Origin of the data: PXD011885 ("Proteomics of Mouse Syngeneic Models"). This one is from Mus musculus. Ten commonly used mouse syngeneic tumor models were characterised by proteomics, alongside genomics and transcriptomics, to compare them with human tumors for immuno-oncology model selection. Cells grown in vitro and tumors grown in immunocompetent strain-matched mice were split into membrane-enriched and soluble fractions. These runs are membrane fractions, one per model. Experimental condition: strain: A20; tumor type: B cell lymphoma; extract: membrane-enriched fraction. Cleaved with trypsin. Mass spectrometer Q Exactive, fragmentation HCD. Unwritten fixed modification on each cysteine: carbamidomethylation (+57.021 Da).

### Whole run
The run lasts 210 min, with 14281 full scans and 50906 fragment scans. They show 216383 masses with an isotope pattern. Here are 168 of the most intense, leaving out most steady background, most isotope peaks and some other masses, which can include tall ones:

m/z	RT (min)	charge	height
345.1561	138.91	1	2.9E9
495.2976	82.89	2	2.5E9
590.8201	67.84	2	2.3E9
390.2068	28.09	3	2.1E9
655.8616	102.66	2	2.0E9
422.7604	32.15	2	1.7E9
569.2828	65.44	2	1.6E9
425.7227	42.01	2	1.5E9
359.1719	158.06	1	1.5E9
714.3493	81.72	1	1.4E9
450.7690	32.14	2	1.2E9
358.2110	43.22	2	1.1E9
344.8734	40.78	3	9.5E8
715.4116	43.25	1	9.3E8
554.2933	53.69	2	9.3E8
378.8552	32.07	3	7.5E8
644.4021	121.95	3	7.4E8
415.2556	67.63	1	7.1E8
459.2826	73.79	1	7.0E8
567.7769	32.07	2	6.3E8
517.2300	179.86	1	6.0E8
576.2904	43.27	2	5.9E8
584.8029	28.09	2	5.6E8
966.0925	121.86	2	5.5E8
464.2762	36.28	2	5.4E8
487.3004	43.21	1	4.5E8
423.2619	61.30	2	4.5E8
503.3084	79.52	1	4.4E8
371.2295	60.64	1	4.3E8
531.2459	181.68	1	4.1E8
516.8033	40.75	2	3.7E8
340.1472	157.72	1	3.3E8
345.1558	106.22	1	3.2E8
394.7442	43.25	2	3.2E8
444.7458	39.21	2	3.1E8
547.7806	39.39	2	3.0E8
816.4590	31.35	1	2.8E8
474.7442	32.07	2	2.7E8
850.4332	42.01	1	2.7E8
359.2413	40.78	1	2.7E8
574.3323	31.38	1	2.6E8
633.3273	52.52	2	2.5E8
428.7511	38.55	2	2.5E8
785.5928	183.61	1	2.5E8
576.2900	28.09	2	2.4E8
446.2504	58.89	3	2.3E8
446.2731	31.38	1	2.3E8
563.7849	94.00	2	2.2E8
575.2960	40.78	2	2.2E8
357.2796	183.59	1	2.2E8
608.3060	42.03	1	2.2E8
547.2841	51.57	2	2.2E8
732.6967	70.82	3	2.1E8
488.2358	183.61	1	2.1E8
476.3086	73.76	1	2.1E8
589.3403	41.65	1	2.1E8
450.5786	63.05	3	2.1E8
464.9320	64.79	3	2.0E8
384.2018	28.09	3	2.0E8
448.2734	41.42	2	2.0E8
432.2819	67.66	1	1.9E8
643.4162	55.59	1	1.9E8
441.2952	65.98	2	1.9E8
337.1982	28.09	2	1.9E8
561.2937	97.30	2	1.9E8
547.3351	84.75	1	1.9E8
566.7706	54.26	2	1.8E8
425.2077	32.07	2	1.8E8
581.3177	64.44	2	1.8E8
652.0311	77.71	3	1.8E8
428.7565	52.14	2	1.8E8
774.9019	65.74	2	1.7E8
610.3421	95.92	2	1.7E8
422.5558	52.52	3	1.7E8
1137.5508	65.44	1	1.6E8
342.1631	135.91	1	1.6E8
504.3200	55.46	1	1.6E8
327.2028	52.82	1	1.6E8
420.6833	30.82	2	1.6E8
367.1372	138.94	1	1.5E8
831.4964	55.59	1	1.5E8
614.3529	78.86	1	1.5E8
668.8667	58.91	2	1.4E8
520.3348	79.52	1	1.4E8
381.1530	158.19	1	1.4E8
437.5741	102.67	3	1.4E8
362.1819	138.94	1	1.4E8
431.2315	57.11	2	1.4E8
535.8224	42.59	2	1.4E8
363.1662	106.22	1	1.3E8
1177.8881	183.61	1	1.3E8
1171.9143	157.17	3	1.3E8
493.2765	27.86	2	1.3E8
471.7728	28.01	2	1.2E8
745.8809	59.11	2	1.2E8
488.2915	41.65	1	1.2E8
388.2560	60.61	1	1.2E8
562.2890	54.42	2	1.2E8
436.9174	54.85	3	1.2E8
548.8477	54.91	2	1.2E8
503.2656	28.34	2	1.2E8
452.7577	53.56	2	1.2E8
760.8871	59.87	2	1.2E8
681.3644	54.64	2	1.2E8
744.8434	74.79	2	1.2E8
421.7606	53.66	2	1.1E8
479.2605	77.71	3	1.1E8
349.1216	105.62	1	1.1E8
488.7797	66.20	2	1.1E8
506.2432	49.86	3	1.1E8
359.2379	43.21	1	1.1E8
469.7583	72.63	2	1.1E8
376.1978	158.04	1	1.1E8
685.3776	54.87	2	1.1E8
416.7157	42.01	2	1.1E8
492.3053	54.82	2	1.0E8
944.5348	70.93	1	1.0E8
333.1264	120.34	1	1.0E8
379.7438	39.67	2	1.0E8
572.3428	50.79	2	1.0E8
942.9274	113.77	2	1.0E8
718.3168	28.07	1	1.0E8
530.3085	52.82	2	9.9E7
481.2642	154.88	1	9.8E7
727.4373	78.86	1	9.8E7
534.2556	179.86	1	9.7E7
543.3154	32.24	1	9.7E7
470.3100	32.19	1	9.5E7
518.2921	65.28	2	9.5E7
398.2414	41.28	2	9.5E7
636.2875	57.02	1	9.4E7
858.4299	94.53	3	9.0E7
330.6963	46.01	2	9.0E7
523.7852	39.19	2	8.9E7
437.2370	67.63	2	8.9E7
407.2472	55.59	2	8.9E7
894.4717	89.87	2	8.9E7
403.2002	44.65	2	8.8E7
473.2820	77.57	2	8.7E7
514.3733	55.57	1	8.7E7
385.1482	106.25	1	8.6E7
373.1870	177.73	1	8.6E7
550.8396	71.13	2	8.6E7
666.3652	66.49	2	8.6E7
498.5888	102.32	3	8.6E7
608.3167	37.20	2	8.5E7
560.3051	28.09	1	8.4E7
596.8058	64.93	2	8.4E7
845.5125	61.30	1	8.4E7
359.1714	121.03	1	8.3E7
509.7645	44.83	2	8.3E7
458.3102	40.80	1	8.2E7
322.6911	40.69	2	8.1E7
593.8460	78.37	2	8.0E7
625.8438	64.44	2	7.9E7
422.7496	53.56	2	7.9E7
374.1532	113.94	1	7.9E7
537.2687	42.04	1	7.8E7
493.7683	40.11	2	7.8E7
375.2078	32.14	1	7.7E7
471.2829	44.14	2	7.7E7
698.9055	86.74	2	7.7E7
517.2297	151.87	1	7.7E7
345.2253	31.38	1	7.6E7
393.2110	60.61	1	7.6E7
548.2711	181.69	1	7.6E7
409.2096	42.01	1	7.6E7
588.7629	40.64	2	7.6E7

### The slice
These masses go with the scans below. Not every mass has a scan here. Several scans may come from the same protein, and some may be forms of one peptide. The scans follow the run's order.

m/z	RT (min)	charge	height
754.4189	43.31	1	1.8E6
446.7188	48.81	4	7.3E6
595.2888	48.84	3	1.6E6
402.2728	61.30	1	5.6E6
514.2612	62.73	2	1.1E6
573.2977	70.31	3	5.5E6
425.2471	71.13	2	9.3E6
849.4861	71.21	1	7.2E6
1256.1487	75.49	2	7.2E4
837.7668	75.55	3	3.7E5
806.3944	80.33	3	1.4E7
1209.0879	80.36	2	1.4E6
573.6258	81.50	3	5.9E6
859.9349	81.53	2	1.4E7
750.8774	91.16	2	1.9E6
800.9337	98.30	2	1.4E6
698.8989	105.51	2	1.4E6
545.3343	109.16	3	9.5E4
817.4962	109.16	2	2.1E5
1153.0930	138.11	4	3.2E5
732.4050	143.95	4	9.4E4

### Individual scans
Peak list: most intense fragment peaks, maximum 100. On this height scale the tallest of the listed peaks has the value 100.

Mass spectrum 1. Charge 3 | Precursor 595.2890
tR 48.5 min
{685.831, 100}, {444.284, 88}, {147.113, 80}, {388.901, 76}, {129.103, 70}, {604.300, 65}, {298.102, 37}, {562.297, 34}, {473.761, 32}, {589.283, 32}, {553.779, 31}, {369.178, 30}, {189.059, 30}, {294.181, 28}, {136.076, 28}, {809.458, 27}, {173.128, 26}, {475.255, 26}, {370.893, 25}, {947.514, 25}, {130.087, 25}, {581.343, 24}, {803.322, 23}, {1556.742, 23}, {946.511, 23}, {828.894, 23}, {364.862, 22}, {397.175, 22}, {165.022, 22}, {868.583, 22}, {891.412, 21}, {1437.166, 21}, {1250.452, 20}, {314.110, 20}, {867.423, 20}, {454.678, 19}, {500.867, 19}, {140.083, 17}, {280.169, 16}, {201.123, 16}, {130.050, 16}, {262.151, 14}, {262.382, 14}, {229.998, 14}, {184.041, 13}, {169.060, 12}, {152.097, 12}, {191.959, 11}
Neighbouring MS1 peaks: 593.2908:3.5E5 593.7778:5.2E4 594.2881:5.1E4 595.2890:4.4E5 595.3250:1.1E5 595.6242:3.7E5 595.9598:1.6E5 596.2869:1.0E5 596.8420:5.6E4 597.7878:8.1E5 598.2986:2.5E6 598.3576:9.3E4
Proposed sequence: QGEVYTCHVEHPSLK
Match confidence: near certain
Alternatives: none in contention
From: H-2 class II histocompatibility antigen, A-D beta chain (H2-Ab1, P01921)
Marked peaks:
129.103: y1-H2O
130.087: y1-NH3
136.076: imm. Y
147.113: y1
169.060: b2-NH3
173.128: int(SL-CO)
201.123: int(SL)
298.102: b3-NH3
397.175: b4-NH3
444.284: y4
473.761: y8++
553.779: y9++
581.343: y5
589.283: precursor-H2O+++
604.300: y10++
685.831: y11++
809.458: y7
946.511: y8
947.514: y8 iso1

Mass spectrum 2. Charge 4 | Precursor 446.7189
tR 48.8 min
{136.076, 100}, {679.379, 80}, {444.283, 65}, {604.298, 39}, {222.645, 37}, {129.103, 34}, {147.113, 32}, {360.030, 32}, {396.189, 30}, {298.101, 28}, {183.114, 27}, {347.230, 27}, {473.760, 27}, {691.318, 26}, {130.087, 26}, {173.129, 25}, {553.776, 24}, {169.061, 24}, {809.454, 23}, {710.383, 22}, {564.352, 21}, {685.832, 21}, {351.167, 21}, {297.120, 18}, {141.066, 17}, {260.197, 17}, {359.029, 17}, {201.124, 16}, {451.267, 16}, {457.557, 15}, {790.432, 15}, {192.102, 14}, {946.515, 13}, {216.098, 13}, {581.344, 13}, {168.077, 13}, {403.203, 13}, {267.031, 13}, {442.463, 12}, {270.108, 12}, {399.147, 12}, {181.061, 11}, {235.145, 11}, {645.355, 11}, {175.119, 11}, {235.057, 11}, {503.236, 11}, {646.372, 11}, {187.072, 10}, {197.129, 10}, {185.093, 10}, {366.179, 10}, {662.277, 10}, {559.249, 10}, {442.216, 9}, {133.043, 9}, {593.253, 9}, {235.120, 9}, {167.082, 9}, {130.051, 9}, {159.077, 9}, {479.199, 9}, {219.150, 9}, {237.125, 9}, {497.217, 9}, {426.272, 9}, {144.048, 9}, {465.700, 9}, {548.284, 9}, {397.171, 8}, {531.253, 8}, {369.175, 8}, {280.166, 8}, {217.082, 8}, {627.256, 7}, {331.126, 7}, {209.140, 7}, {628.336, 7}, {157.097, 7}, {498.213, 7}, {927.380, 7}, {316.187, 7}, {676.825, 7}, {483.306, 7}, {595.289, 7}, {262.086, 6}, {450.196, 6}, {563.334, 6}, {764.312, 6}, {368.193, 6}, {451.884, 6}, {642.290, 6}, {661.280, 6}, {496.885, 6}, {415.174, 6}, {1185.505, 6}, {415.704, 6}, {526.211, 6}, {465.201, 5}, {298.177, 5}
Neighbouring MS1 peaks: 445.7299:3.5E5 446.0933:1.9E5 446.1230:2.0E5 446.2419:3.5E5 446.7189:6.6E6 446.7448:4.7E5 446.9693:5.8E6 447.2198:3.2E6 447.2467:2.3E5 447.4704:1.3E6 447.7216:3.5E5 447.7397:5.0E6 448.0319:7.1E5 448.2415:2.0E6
The same neutral mass as scan 1, in a different charge state and at about the same time. Recurring here: that scan's y4, y5, y7, y8, y8++, y9++, y10++ and y11++.
Proposed sequence: QGEVYTCHVEHPSLK
Match confidence: near certain
Alternatives: none in contention
From: H-2 class II histocompatibility antigen, A-D beta chain (H2-Ab1, P01921)
Marked peaks:
129.103: y1-H2O
130.087: y1-NH3
133.043: imm. C(cam)
136.076: imm. Y
147.113: y1
157.097: int(PS-CO)
159.077: int(GE-CO)
167.082: int(PS-H2O)
168.077: b2-H2O
169.061: b2-NH3
173.129: int(SL-CO)
183.114: int(SL-H2O)
185.093: int(PS)
187.072: int(GE)
201.124: int(SL)
222.645: y4++
235.120: int(HP)
260.197: y2
262.086: int(TC)
280.166: int(PSL-H2O)
297.120: b3-H2O
298.101: b3-NH3
298.177: int(PSL)
347.230: y3
366.179: int(HVE)
396.189: b4-H2O
397.171: b4-NH3
399.147: int(TCH)
403.203: y10+++
426.272: y4-H2O
442.216: precursor-H2O++++
442.463: precursor-NH3++++
444.283: y4
457.557: y11+++
473.760: y8++
479.199: b8-H2O++
498.213: int(TCHV)
503.236: int(HVEH)
526.211: int(CHVE)
553.776: y9++
559.249: b5-H2O
563.334: y5-H2O
581.344: y5
593.253: b10-H2O++
595.289: y10-H2O++
604.298: y10++
661.280: b6-NH3
662.277: b11-NH3++
676.825: y11-H2O++
685.832: y11++
710.383: y6
809.454: y7
946.515: y8
1185.505: b10-H2O

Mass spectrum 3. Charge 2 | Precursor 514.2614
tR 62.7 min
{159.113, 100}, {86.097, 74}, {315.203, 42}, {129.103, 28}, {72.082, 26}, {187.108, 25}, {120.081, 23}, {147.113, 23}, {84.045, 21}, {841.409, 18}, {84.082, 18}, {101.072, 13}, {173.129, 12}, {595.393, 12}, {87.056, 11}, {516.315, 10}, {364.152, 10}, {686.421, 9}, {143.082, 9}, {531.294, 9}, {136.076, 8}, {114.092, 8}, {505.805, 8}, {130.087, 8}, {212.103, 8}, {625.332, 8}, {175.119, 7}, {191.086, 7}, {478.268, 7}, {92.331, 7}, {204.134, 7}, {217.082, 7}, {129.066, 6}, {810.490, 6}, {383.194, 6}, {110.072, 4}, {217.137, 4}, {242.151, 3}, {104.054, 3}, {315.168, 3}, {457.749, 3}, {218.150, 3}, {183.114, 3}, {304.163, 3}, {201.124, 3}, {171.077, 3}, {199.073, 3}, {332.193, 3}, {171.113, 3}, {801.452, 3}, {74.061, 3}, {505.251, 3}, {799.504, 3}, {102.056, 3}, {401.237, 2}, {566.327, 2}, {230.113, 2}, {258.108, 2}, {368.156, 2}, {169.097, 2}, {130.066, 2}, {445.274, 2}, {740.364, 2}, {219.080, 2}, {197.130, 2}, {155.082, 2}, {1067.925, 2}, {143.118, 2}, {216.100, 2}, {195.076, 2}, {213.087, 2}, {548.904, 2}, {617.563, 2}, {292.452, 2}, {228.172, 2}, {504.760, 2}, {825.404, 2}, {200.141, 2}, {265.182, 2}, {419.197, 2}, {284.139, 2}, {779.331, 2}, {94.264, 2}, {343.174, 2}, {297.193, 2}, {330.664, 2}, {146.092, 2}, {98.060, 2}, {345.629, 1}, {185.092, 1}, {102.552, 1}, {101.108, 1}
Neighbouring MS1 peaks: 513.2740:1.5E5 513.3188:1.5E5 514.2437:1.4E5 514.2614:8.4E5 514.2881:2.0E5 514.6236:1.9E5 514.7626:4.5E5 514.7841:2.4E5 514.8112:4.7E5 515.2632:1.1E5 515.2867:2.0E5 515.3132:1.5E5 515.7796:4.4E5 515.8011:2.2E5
Proposed sequence: SVTDFYPAK
Match confidence: near certain
Alternatives: none in contention
From: H-2 class II histocompatibility antigen, A-D beta chain (H2-Ab1, P01921) (or a close relative)
Marked peaks:
72.082: imm. V
74.061: imm. T
84.082: imm. K-NH3
101.108: imm. K
120.081: imm. F
129.103: y1-H2O
130.087: y1-NH3
136.076: imm. Y
147.113: y1
159.113: a2
169.097: b2-H2O
187.108: b2
199.073: int(TD-H2O)
200.141: y2-H2O
201.124: y2-NH3
217.082: int(TD)
218.150: y2
297.193: y3-H2O
315.203: y3
364.152: int(TDF)
478.268: y4
505.251: precursor-H2O++
625.332: y5
740.364: y6
841.409: y7

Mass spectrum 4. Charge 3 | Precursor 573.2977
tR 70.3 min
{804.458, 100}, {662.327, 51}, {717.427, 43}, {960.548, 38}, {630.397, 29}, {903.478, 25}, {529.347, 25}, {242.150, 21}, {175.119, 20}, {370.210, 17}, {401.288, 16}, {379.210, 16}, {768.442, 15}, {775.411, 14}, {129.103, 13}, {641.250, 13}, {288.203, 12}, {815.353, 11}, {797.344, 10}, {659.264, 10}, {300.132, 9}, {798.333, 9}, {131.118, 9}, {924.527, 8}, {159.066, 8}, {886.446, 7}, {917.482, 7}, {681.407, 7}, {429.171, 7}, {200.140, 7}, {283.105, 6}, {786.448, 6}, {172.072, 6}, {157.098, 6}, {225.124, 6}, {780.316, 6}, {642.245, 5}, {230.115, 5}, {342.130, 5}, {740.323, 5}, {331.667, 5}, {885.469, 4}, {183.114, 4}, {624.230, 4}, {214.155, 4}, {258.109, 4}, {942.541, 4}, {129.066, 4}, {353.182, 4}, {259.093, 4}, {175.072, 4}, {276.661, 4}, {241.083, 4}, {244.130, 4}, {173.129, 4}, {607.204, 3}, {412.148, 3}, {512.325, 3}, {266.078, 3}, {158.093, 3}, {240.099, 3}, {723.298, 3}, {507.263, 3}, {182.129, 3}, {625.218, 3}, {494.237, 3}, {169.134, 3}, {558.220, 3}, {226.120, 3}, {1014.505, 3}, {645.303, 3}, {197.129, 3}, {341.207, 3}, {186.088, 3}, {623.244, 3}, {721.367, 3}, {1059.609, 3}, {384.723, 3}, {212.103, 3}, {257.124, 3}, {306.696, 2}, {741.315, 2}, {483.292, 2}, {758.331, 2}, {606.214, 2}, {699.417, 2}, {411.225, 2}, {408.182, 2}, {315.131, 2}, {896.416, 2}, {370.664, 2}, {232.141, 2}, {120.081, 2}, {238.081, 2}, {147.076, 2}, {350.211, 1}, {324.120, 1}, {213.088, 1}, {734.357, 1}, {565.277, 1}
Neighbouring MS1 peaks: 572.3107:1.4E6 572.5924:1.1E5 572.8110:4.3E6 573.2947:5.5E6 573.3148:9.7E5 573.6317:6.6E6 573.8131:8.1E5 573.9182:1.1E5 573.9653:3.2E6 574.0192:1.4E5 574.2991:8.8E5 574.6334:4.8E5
Proposed sequence: NGQEETVGVSSTQLIR
Match confidence: near certain
Alternatives: none in contention
From: H-2 class II histocompatibility antigen, A-D beta chain (H2-Ab1, P01921) (or a close relative)
Marked peaks:
129.103: int(VG-CO)
147.076: int(SS-CO)
157.098: int(VG)
158.093: y1-NH3
172.072: b2
175.072: int(SS)
175.119: y1
186.088: int(GQ)
212.103: int(TQ-H2O)
226.120: int(GVS-H2O)
230.115: int(TQ)
240.099: int(QE-H2O)
241.083: int(EE-H2O)
244.130: int(GVS)
258.109: int(QE)
259.093: int(EE)
283.105: b3-NH3
288.203: y2
300.132: b3
306.696: y5-H2O++
315.131: int(GQE)
350.211: y6-H2O++
401.288: y3
412.148: b4-NH3
429.171: b4
512.325: y4-NH3
529.347: y4
558.220: b5
630.397: y5
641.250: b6-H2O
659.264: b6
699.417: y6-H2O
717.427: y6
740.323: b7-H2O
758.331: b7
786.448: y7-H2O
797.344: b8-H2O
798.333: b8-NH3
804.458: y7
815.353: b8
896.416: b9-H2O
942.541: y9-H2O
960.548: y9
1059.609: y10
Likely also present: LQQLPADFGR, charge 2, m/z 572.81; its peaks: y2 232.141, b2 242.150, b3 370.210, y3 379.210, b4 483.292, y4 494.237, y5 565.277, y6 662.327, y7 775.411

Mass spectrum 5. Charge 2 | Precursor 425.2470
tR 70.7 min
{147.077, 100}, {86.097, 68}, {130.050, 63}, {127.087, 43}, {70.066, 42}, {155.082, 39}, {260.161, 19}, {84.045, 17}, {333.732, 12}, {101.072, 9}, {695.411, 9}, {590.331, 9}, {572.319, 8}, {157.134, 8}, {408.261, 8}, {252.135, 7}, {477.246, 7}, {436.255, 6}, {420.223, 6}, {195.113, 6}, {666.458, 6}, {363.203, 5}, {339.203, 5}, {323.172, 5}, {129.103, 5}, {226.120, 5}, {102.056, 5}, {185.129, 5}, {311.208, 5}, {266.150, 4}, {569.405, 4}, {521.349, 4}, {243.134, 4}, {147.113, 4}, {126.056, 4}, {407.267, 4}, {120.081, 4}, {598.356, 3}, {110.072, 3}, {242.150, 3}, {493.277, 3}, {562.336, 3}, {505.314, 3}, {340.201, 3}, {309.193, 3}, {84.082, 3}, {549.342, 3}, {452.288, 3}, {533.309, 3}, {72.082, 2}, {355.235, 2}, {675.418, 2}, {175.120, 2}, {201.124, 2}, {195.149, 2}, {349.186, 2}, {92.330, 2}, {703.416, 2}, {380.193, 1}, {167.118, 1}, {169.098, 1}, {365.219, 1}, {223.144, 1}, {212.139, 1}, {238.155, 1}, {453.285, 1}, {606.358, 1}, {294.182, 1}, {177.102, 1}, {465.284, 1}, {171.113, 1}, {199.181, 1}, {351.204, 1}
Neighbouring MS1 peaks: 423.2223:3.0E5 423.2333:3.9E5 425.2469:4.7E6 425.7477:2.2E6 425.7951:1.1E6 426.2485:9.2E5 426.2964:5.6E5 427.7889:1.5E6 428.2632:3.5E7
Proposed sequence: GPPPAGLLQ
Match confidence: near certain
Alternatives: none in contention
From: H-2 class II histocompatibility antigen, A-D beta chain (H2-Ab1, P01921) (or a close relative)
Marked peaks:
70.066: imm. P
84.045: imm. Q-NH3
86.097: imm. L/I
101.072: imm. Q
127.087: a2
130.050: y1-NH3
147.077: y1
155.082: b2
167.118: int(PP-CO)
169.098: int(PA)
171.113: int(GL)
195.113: int(PP)
226.120: int(PAG)
242.150: y2-H2O
243.134: y2-NH3
252.135: b3
260.161: y2
266.150: int(PPA)
323.172: int(PPAG)
339.203: int(PAGL)
349.186: b4
355.235: y3-H2O
363.203: int(PPPA)
420.223: b5
436.255: int(PPAGL)
452.288: int(PAGLL)
477.246: b6
533.309: int(PPPAGL)
549.342: int(PPAGLL)
562.336: a7
572.319: b7-H2O
590.331: b7
598.356: y6
675.418: a8
695.411: y7
703.416: b8

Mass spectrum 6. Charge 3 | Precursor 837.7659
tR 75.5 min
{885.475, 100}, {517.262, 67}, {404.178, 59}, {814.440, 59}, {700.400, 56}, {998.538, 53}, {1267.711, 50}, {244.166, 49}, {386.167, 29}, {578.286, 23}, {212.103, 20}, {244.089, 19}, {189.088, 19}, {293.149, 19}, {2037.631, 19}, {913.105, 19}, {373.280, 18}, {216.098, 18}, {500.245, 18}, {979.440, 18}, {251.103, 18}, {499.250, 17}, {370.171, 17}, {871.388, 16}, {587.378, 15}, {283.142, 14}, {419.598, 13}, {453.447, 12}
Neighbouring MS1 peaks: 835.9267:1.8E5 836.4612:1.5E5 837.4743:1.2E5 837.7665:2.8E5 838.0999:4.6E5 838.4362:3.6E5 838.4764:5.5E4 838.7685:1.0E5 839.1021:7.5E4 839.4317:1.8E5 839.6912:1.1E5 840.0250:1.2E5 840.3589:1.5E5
Proposed sequence: STSQIPNASSPSSPTALANGTVQAPK
Match confidence: very likely
Alternatives: none in contention
From: Lysophospholipid acyltransferase LPCAT4 (Lpcat4, Q6NVG1)
Marked peaks:
189.088: b2
212.103: int(PN)
216.098: int(SQ)
244.166: y2
283.142: int(PNA)
370.171: int(PNAS)
386.167: b4-H2O
404.178: b4
499.250: b5-H2O
517.262: b5
700.400: y7
814.440: y8
885.475: y9
1267.711: y13

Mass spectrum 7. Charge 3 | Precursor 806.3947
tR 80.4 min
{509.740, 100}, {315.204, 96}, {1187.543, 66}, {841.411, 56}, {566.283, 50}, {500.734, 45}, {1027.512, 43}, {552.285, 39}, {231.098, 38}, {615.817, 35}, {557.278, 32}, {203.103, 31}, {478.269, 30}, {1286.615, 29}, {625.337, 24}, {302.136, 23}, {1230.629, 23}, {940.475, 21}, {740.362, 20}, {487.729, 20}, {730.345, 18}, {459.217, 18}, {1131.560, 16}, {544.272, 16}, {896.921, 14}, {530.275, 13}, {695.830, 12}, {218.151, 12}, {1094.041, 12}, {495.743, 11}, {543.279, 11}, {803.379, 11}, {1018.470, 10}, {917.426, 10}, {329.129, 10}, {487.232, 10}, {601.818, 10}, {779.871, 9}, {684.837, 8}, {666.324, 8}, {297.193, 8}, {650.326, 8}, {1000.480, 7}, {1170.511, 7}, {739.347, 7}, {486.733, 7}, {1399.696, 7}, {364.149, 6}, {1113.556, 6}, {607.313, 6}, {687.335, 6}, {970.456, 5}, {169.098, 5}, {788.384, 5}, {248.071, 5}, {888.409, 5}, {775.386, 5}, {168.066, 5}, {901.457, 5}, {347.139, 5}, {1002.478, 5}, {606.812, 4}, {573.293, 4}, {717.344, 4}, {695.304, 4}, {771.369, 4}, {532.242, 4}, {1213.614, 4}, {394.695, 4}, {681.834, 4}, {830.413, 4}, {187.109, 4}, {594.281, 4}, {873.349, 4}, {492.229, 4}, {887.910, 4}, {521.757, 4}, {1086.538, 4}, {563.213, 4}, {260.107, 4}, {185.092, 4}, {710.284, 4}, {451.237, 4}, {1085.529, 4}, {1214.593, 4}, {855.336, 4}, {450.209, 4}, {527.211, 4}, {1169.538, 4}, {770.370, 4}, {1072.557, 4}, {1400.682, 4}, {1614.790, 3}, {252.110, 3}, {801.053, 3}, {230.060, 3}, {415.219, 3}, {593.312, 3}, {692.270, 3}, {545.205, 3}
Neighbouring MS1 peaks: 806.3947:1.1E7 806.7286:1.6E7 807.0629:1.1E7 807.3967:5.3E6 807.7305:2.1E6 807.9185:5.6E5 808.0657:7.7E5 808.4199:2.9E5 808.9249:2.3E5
Compared with scan 3, this peptide measures about 1389.65 Da heavier. The peaks in common include that scan's y2, y3, y4, y5, y6 and y7.
Proposed sequence: TEALNHHNTLVCSVTDFYPAK
Match confidence: near certain
Alternatives: none in contention
From: H-2 class II histocompatibility antigen, A-D beta chain (H2-Ab1, P01921) (or a close relative)
Marked peaks:
169.098: int(PA)
187.109: int(SV)
203.103: a2
218.151: y2
230.060: int(CS-H2O)
231.098: b2
248.071: int(CS)
252.110: int(NH)
260.107: int(VC)
297.193: y3-H2O
302.136: b3
315.204: y3
329.129: int(VCS-H2O)
347.139: int(VCS)
364.149: int(TDF)
415.219: b4
450.209: b8-H2O++
459.217: b8++
478.269: y4
500.734: b9-H2O++
509.740: b9++
557.278: b10-H2O++
566.283: b10++
594.281: y10++
606.812: b11-H2O++
607.313: b11-H2O++ iso1
615.817: b11++
625.337: y5
666.324: b6
695.830: b12++
730.345: b13-H2O++
739.347: b13++
740.362: y6
775.386: a7
779.871: b14-H2O++
803.379: b7
841.411: y7
887.910: b16-H2O++
888.409: b16-NH3++
896.921: b16++
917.426: b8
940.475: y8
970.456: b17++
1018.470: b9
1027.512: y9
1085.529: y19-NH3++
1094.041: y19++
1113.556: b10-H2O
1131.560: b10
1169.538: y10-H2O
1170.511: y10-NH3
1187.543: y10
1230.629: b11
1286.615: y11
1399.696: y12
1614.790: y14

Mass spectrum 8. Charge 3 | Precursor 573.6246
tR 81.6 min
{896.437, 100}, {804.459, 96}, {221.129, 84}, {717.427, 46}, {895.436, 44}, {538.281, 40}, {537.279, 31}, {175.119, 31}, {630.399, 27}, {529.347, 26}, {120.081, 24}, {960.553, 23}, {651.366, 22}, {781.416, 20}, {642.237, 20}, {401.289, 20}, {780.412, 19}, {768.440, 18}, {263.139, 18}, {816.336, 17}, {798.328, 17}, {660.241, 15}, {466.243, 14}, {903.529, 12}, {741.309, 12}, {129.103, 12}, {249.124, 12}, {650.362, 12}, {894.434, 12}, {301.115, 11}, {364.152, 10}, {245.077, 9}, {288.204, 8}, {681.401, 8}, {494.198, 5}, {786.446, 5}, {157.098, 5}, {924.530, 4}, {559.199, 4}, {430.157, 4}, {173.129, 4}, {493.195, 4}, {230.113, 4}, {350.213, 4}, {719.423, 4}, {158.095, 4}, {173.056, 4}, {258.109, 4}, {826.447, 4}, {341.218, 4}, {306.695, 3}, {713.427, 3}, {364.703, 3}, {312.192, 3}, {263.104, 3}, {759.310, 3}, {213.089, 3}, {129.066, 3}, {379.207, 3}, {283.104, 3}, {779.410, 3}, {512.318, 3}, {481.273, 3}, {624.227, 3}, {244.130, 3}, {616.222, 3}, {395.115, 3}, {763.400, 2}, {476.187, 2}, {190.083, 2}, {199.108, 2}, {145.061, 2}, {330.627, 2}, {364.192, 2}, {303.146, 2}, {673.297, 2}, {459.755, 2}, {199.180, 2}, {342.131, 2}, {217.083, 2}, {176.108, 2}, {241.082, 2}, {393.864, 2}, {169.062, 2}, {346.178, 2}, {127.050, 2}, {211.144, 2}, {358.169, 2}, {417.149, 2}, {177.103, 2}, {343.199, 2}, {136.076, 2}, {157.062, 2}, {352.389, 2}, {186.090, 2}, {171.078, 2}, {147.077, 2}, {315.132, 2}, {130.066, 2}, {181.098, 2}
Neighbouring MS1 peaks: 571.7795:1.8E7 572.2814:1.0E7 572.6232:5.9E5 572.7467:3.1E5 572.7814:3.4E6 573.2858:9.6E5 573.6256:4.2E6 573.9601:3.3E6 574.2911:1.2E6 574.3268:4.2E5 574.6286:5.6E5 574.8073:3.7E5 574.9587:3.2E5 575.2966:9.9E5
Against scan 4, the neutral mass is about 0.98 Da heavier. Recurring here: that scan's y1, y2, y3, y4, y5, y6, y7 and y9. Moved by the same mass: that scan's b2 to 173.056, b3 to 301.115, b4 to 430.157, b5 to 559.199, b6 to 660.241.
Proposed sequence: N[Deamidated]GQEETVGVSSTQLIR
Match confidence: near certain
Alternatives: none in contention
From: H-2 class II histocompatibility antigen, A-D beta chain (H2-Ab1, P01921) (or a close relative)
Marked peaks:
145.061: a2
158.095: y1-NH3
173.056: b2
175.119: y1
244.130: int(GVS)
283.104: b3-H2O
288.204: y2
301.115: b3
306.695: y5-H2O++
315.132: int(GQE)
343.199: int(TQL)
350.213: y6-H2O++
401.289: y3
430.157: b4
512.318: y4-NH3
529.347: y4
559.199: b5
630.399: y5
642.237: b6-H2O
660.241: b6
717.427: y6
741.309: b7-H2O
759.310: b7
786.446: y7-H2O
798.328: b8-H2O
804.459: y7
816.336: b8
903.529: y8
960.553: y9

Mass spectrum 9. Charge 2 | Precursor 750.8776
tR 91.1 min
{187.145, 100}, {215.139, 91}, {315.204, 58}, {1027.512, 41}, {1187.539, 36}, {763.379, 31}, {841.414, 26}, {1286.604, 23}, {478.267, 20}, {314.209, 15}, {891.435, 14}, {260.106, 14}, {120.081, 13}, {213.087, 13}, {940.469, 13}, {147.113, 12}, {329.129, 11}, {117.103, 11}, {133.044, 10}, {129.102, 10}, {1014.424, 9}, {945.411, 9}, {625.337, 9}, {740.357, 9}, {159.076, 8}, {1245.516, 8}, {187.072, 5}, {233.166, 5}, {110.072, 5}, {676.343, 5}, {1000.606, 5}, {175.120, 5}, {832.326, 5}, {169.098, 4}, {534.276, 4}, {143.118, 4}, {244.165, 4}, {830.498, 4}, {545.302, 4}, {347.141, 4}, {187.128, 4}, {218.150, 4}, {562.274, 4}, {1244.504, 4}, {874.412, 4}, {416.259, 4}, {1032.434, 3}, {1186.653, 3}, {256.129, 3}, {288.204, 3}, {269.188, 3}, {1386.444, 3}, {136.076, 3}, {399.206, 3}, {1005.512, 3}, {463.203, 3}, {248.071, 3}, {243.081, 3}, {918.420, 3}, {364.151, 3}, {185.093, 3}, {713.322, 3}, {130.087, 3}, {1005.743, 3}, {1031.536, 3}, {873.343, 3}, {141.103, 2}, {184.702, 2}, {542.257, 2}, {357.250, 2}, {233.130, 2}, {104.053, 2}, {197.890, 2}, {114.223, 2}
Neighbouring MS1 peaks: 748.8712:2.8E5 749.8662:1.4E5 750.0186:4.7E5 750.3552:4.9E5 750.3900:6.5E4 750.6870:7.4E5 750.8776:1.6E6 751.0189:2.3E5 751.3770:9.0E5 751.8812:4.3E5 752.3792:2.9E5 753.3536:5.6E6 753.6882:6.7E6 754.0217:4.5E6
Relative to scan 3, the neutral mass is about 473.23 Da heavier. Shared peaks include that scan's y1, y2, y3, y4, y5, y6 and y7.
Proposed sequence: TLVCSVTDFYPAK
Match confidence: near certain
Alternatives: none in contention
From: H-2 class II histocompatibility antigen, A-D beta chain (H2-Ab1, P01921) (or a close relative)
Marked peaks:
120.081: imm. F
129.102: y1-H2O
130.087: y1-NH3
133.044: imm. C(cam)
136.076: imm. Y
141.103: int(PA-CO)
147.113: y1
169.098: int(PA)
187.145: a2
215.139: b2
218.150: y2
248.071: int(CS)
260.106: int(VC)
314.209: b3
315.204: y3
329.129: int(VCS-H2O)
347.141: int(VCS)
364.151: int(TDF)
478.267: y4
625.337: y5
740.357: y6
841.414: y7
940.469: y8
1027.512: y9
1187.539: y10
1286.604: y11

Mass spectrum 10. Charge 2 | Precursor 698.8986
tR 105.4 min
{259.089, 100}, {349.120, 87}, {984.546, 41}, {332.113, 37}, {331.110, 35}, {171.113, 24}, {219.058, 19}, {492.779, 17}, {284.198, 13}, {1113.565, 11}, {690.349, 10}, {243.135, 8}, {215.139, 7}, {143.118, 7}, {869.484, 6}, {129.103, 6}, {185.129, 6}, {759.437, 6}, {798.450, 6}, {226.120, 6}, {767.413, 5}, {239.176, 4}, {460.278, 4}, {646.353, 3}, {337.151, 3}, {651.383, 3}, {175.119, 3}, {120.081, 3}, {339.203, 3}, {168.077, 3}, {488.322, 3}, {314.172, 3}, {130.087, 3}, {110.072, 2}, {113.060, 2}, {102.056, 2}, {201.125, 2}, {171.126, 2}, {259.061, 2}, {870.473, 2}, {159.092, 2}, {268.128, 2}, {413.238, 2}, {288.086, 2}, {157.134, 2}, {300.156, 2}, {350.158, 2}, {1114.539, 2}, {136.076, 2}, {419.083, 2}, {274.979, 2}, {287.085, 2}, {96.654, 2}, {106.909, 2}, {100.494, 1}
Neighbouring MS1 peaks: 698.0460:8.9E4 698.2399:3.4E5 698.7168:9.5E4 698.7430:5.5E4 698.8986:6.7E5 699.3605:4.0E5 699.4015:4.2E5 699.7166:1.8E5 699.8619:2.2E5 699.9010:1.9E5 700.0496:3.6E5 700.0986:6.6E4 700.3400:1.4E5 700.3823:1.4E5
Proposed sequence: VALEPQLWELAK
Match confidence: near certain
Alternatives: none in contention
From: Lysophospholipid acyltransferase LPCAT4 (Lpcat4, Q6NVG1)
Marked peaks:
102.056: imm. E
129.103: y1-H2O
130.087: y1-NH3
143.118: a2
159.092: imm. W
171.113: b2
201.125: y2-NH3
284.198: b3
314.172: int(ALE)
339.203: int(PQL)
413.238: b4
460.278: y4
492.779: y8++
646.353: y5
759.437: y6
869.484: y7-H2O
870.473: y7-NH3
984.546: y8

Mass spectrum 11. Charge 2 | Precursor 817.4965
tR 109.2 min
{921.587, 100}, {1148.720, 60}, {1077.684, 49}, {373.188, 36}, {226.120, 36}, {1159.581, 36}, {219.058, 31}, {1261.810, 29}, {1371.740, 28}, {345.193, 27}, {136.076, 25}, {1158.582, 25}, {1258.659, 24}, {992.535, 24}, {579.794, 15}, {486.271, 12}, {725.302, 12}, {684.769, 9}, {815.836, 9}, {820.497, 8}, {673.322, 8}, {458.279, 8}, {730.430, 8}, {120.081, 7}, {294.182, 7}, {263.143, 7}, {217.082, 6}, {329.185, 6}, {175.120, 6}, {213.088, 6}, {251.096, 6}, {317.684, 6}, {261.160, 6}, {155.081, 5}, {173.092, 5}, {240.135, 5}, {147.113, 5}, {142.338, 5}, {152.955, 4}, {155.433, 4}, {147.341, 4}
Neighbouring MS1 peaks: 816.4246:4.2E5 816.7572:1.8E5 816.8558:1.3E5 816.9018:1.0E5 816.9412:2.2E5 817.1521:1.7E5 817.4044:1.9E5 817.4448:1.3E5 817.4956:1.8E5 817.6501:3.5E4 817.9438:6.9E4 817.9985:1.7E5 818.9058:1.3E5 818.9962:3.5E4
Proposed sequence: PGAFIAGVPVQPVLIR
Match confidence: very likely
Alternatives: none in contention
From: Lysophospholipid acyltransferase LPCAT4 (Lpcat4, Q6NVG1)
Marked peaks:
120.081: imm. F
155.081: b2
175.120: y1
226.120: b3
261.160: int(FI)
345.193: a4
373.188: b4
458.279: a5
486.271: b5
921.587: y8
1077.684: y10
1148.720: y11
1261.810: y12

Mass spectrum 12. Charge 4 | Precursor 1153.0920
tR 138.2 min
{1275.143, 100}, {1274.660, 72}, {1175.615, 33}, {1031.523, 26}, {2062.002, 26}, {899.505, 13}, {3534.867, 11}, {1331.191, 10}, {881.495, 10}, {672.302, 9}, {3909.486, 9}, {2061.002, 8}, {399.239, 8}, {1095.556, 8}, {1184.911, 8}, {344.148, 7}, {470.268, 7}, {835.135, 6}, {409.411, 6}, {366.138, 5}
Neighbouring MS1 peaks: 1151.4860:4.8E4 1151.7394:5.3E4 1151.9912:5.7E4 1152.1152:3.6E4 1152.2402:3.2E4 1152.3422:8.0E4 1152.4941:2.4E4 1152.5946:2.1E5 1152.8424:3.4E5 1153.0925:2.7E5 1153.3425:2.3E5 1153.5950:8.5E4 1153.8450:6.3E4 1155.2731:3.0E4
Proposed sequence: VLWLTASQPCSIVDVEFLPVYQPSLEESKDPTLYANNVQR picked at isotope +3
Match confidence: long shot
Alternatives: VLWLTASQPCSIVDVEFLPVYQPSLEESKDPTLYANN[Deamidated]VQR picked at isotope +2 - long shot; VLWLTASQPCSIVDVEFLPVYQPSLEESKDPTLYAN[Deamidated]NVQR picked at isotope +2 - long shot
A deamidated peptide is hard to tell from a heavier isotope of the unmodified one.
From: Lysophospholipid acyltransferase LPCAT4 (Lpcat4, Q6NVG1), if the peptide is right
Marked peaks under the best match:
344.148: int(DVE)
399.239: b3
672.302: int(PCSIVD)
881.495: b8-H2O
899.505: b8
1175.615: y10
1274.660: y22++
1331.191: y23++
2061.002: y18
2062.002: y18 iso1

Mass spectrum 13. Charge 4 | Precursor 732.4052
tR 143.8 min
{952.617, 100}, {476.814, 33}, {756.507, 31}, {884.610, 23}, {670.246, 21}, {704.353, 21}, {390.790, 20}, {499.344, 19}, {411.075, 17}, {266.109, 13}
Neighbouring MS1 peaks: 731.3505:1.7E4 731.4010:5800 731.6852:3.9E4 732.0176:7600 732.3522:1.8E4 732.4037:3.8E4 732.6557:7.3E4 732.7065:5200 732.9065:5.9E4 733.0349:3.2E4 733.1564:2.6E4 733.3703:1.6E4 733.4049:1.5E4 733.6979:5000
Proposed sequence: VMAQALGIPATECEFVGSLPVIVVGQLK
Match confidence: toss-up
Alternatives: none in contention
From: Lysophospholipid acyltransferase LPCAT4 (Lpcat4, Q6NVG1), if the peptide is right
Marked peaks:
476.814: y9++
756.507: y7
952.617: y9

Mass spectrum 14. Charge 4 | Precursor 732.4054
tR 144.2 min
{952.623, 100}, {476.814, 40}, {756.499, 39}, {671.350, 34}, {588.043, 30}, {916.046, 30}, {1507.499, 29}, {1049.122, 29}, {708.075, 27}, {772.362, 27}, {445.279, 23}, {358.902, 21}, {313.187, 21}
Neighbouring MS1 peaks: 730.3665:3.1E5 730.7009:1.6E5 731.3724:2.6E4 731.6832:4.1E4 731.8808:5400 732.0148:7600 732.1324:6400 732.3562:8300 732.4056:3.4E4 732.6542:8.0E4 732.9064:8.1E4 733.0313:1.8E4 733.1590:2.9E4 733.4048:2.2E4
Proposed sequence: VMAQALGIPATECEFVGSLPVIVVGQLK
Match confidence: toss-up
Alternatives: none in contention
From: Lysophospholipid acyltransferase LPCAT4 (Lpcat4, Q6NVG1), if the peptide is right
Marked peaks:
313.187: int(QAL)
445.279: y4
476.814: y9++
671.350: b7
756.499: y7
952.623: y9

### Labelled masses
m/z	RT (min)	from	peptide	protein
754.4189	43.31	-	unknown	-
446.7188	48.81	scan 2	QGEVYTCHVEHPSLK	H2-Ab1
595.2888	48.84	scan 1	QGEVYTCHVEHPSLK	H2-Ab1
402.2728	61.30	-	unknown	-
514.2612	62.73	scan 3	SVTDFYPAK	H2-Ab1 (or a close relative)
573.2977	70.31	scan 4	NGQEETVGVSSTQLIR	H2-Ab1 (or a close relative)
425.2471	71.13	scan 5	GPPPAGLLQ	H2-Ab1 (or a close relative)
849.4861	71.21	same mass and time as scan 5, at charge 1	GPPPAGLLQ	H2-Ab1 (or a close relative)
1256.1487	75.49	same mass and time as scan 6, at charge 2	STSQIPNASSPSSPTALANGTVQAPK	Lpcat4
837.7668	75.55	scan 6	STSQIPNASSPSSPTALANGTVQAPK	Lpcat4
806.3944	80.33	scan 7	TEALNHHNTLVCSVTDFYPAK	H2-Ab1 (or a close relative)
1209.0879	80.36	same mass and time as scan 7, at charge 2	TEALNHHNTLVCSVTDFYPAK	H2-Ab1 (or a close relative)
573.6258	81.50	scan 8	N[Deamidated]GQEETVGVSSTQLIR	H2-Ab1 (or a close relative)
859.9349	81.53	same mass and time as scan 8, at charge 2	N[Deamidated]GQEETVGVSSTQLIR	H2-Ab1 (or a close relative)
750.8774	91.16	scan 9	TLVCSVTDFYPAK	H2-Ab1 (or a close relative)
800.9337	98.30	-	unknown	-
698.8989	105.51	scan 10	VALEPQLWELAK	Lpcat4
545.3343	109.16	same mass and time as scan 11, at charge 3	PGAFIAGVPVQPVLIR	Lpcat4
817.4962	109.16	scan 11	PGAFIAGVPVQPVLIR	Lpcat4
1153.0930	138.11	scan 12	VLWLTASQPCSIVDVEFLPVYQPSLEESKDPTLYANNVQR picked at isotope +3 (only a guess)	Lpcat4, if the peptide is right
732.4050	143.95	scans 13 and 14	VMAQALGIPATECEFVGSLPVIVVGQLK (uncertain)	Lpcat4, if the peptide is right

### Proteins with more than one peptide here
- Scans 1, 2, 3, 4, 5, 7, 8 and 9: 6 peptides of H-2 class II histocompatibility antigen, A-D beta chain (H2-Ab1, P01921). These scans cover residues 134-154, 162-177, 195-209 and 257-265 of its 265 residues. 5 of the peptides could also come from a close relative.
- Scans 6, 10 and 11: 3 peptides of Lysophospholipid acyltransferase LPCAT4 (Lpcat4, Q6NVG1). These scans cover residues 217-232, 320-331 and 495-520 of its 524 residues. Scans 12, 13 and 14 may belong here too.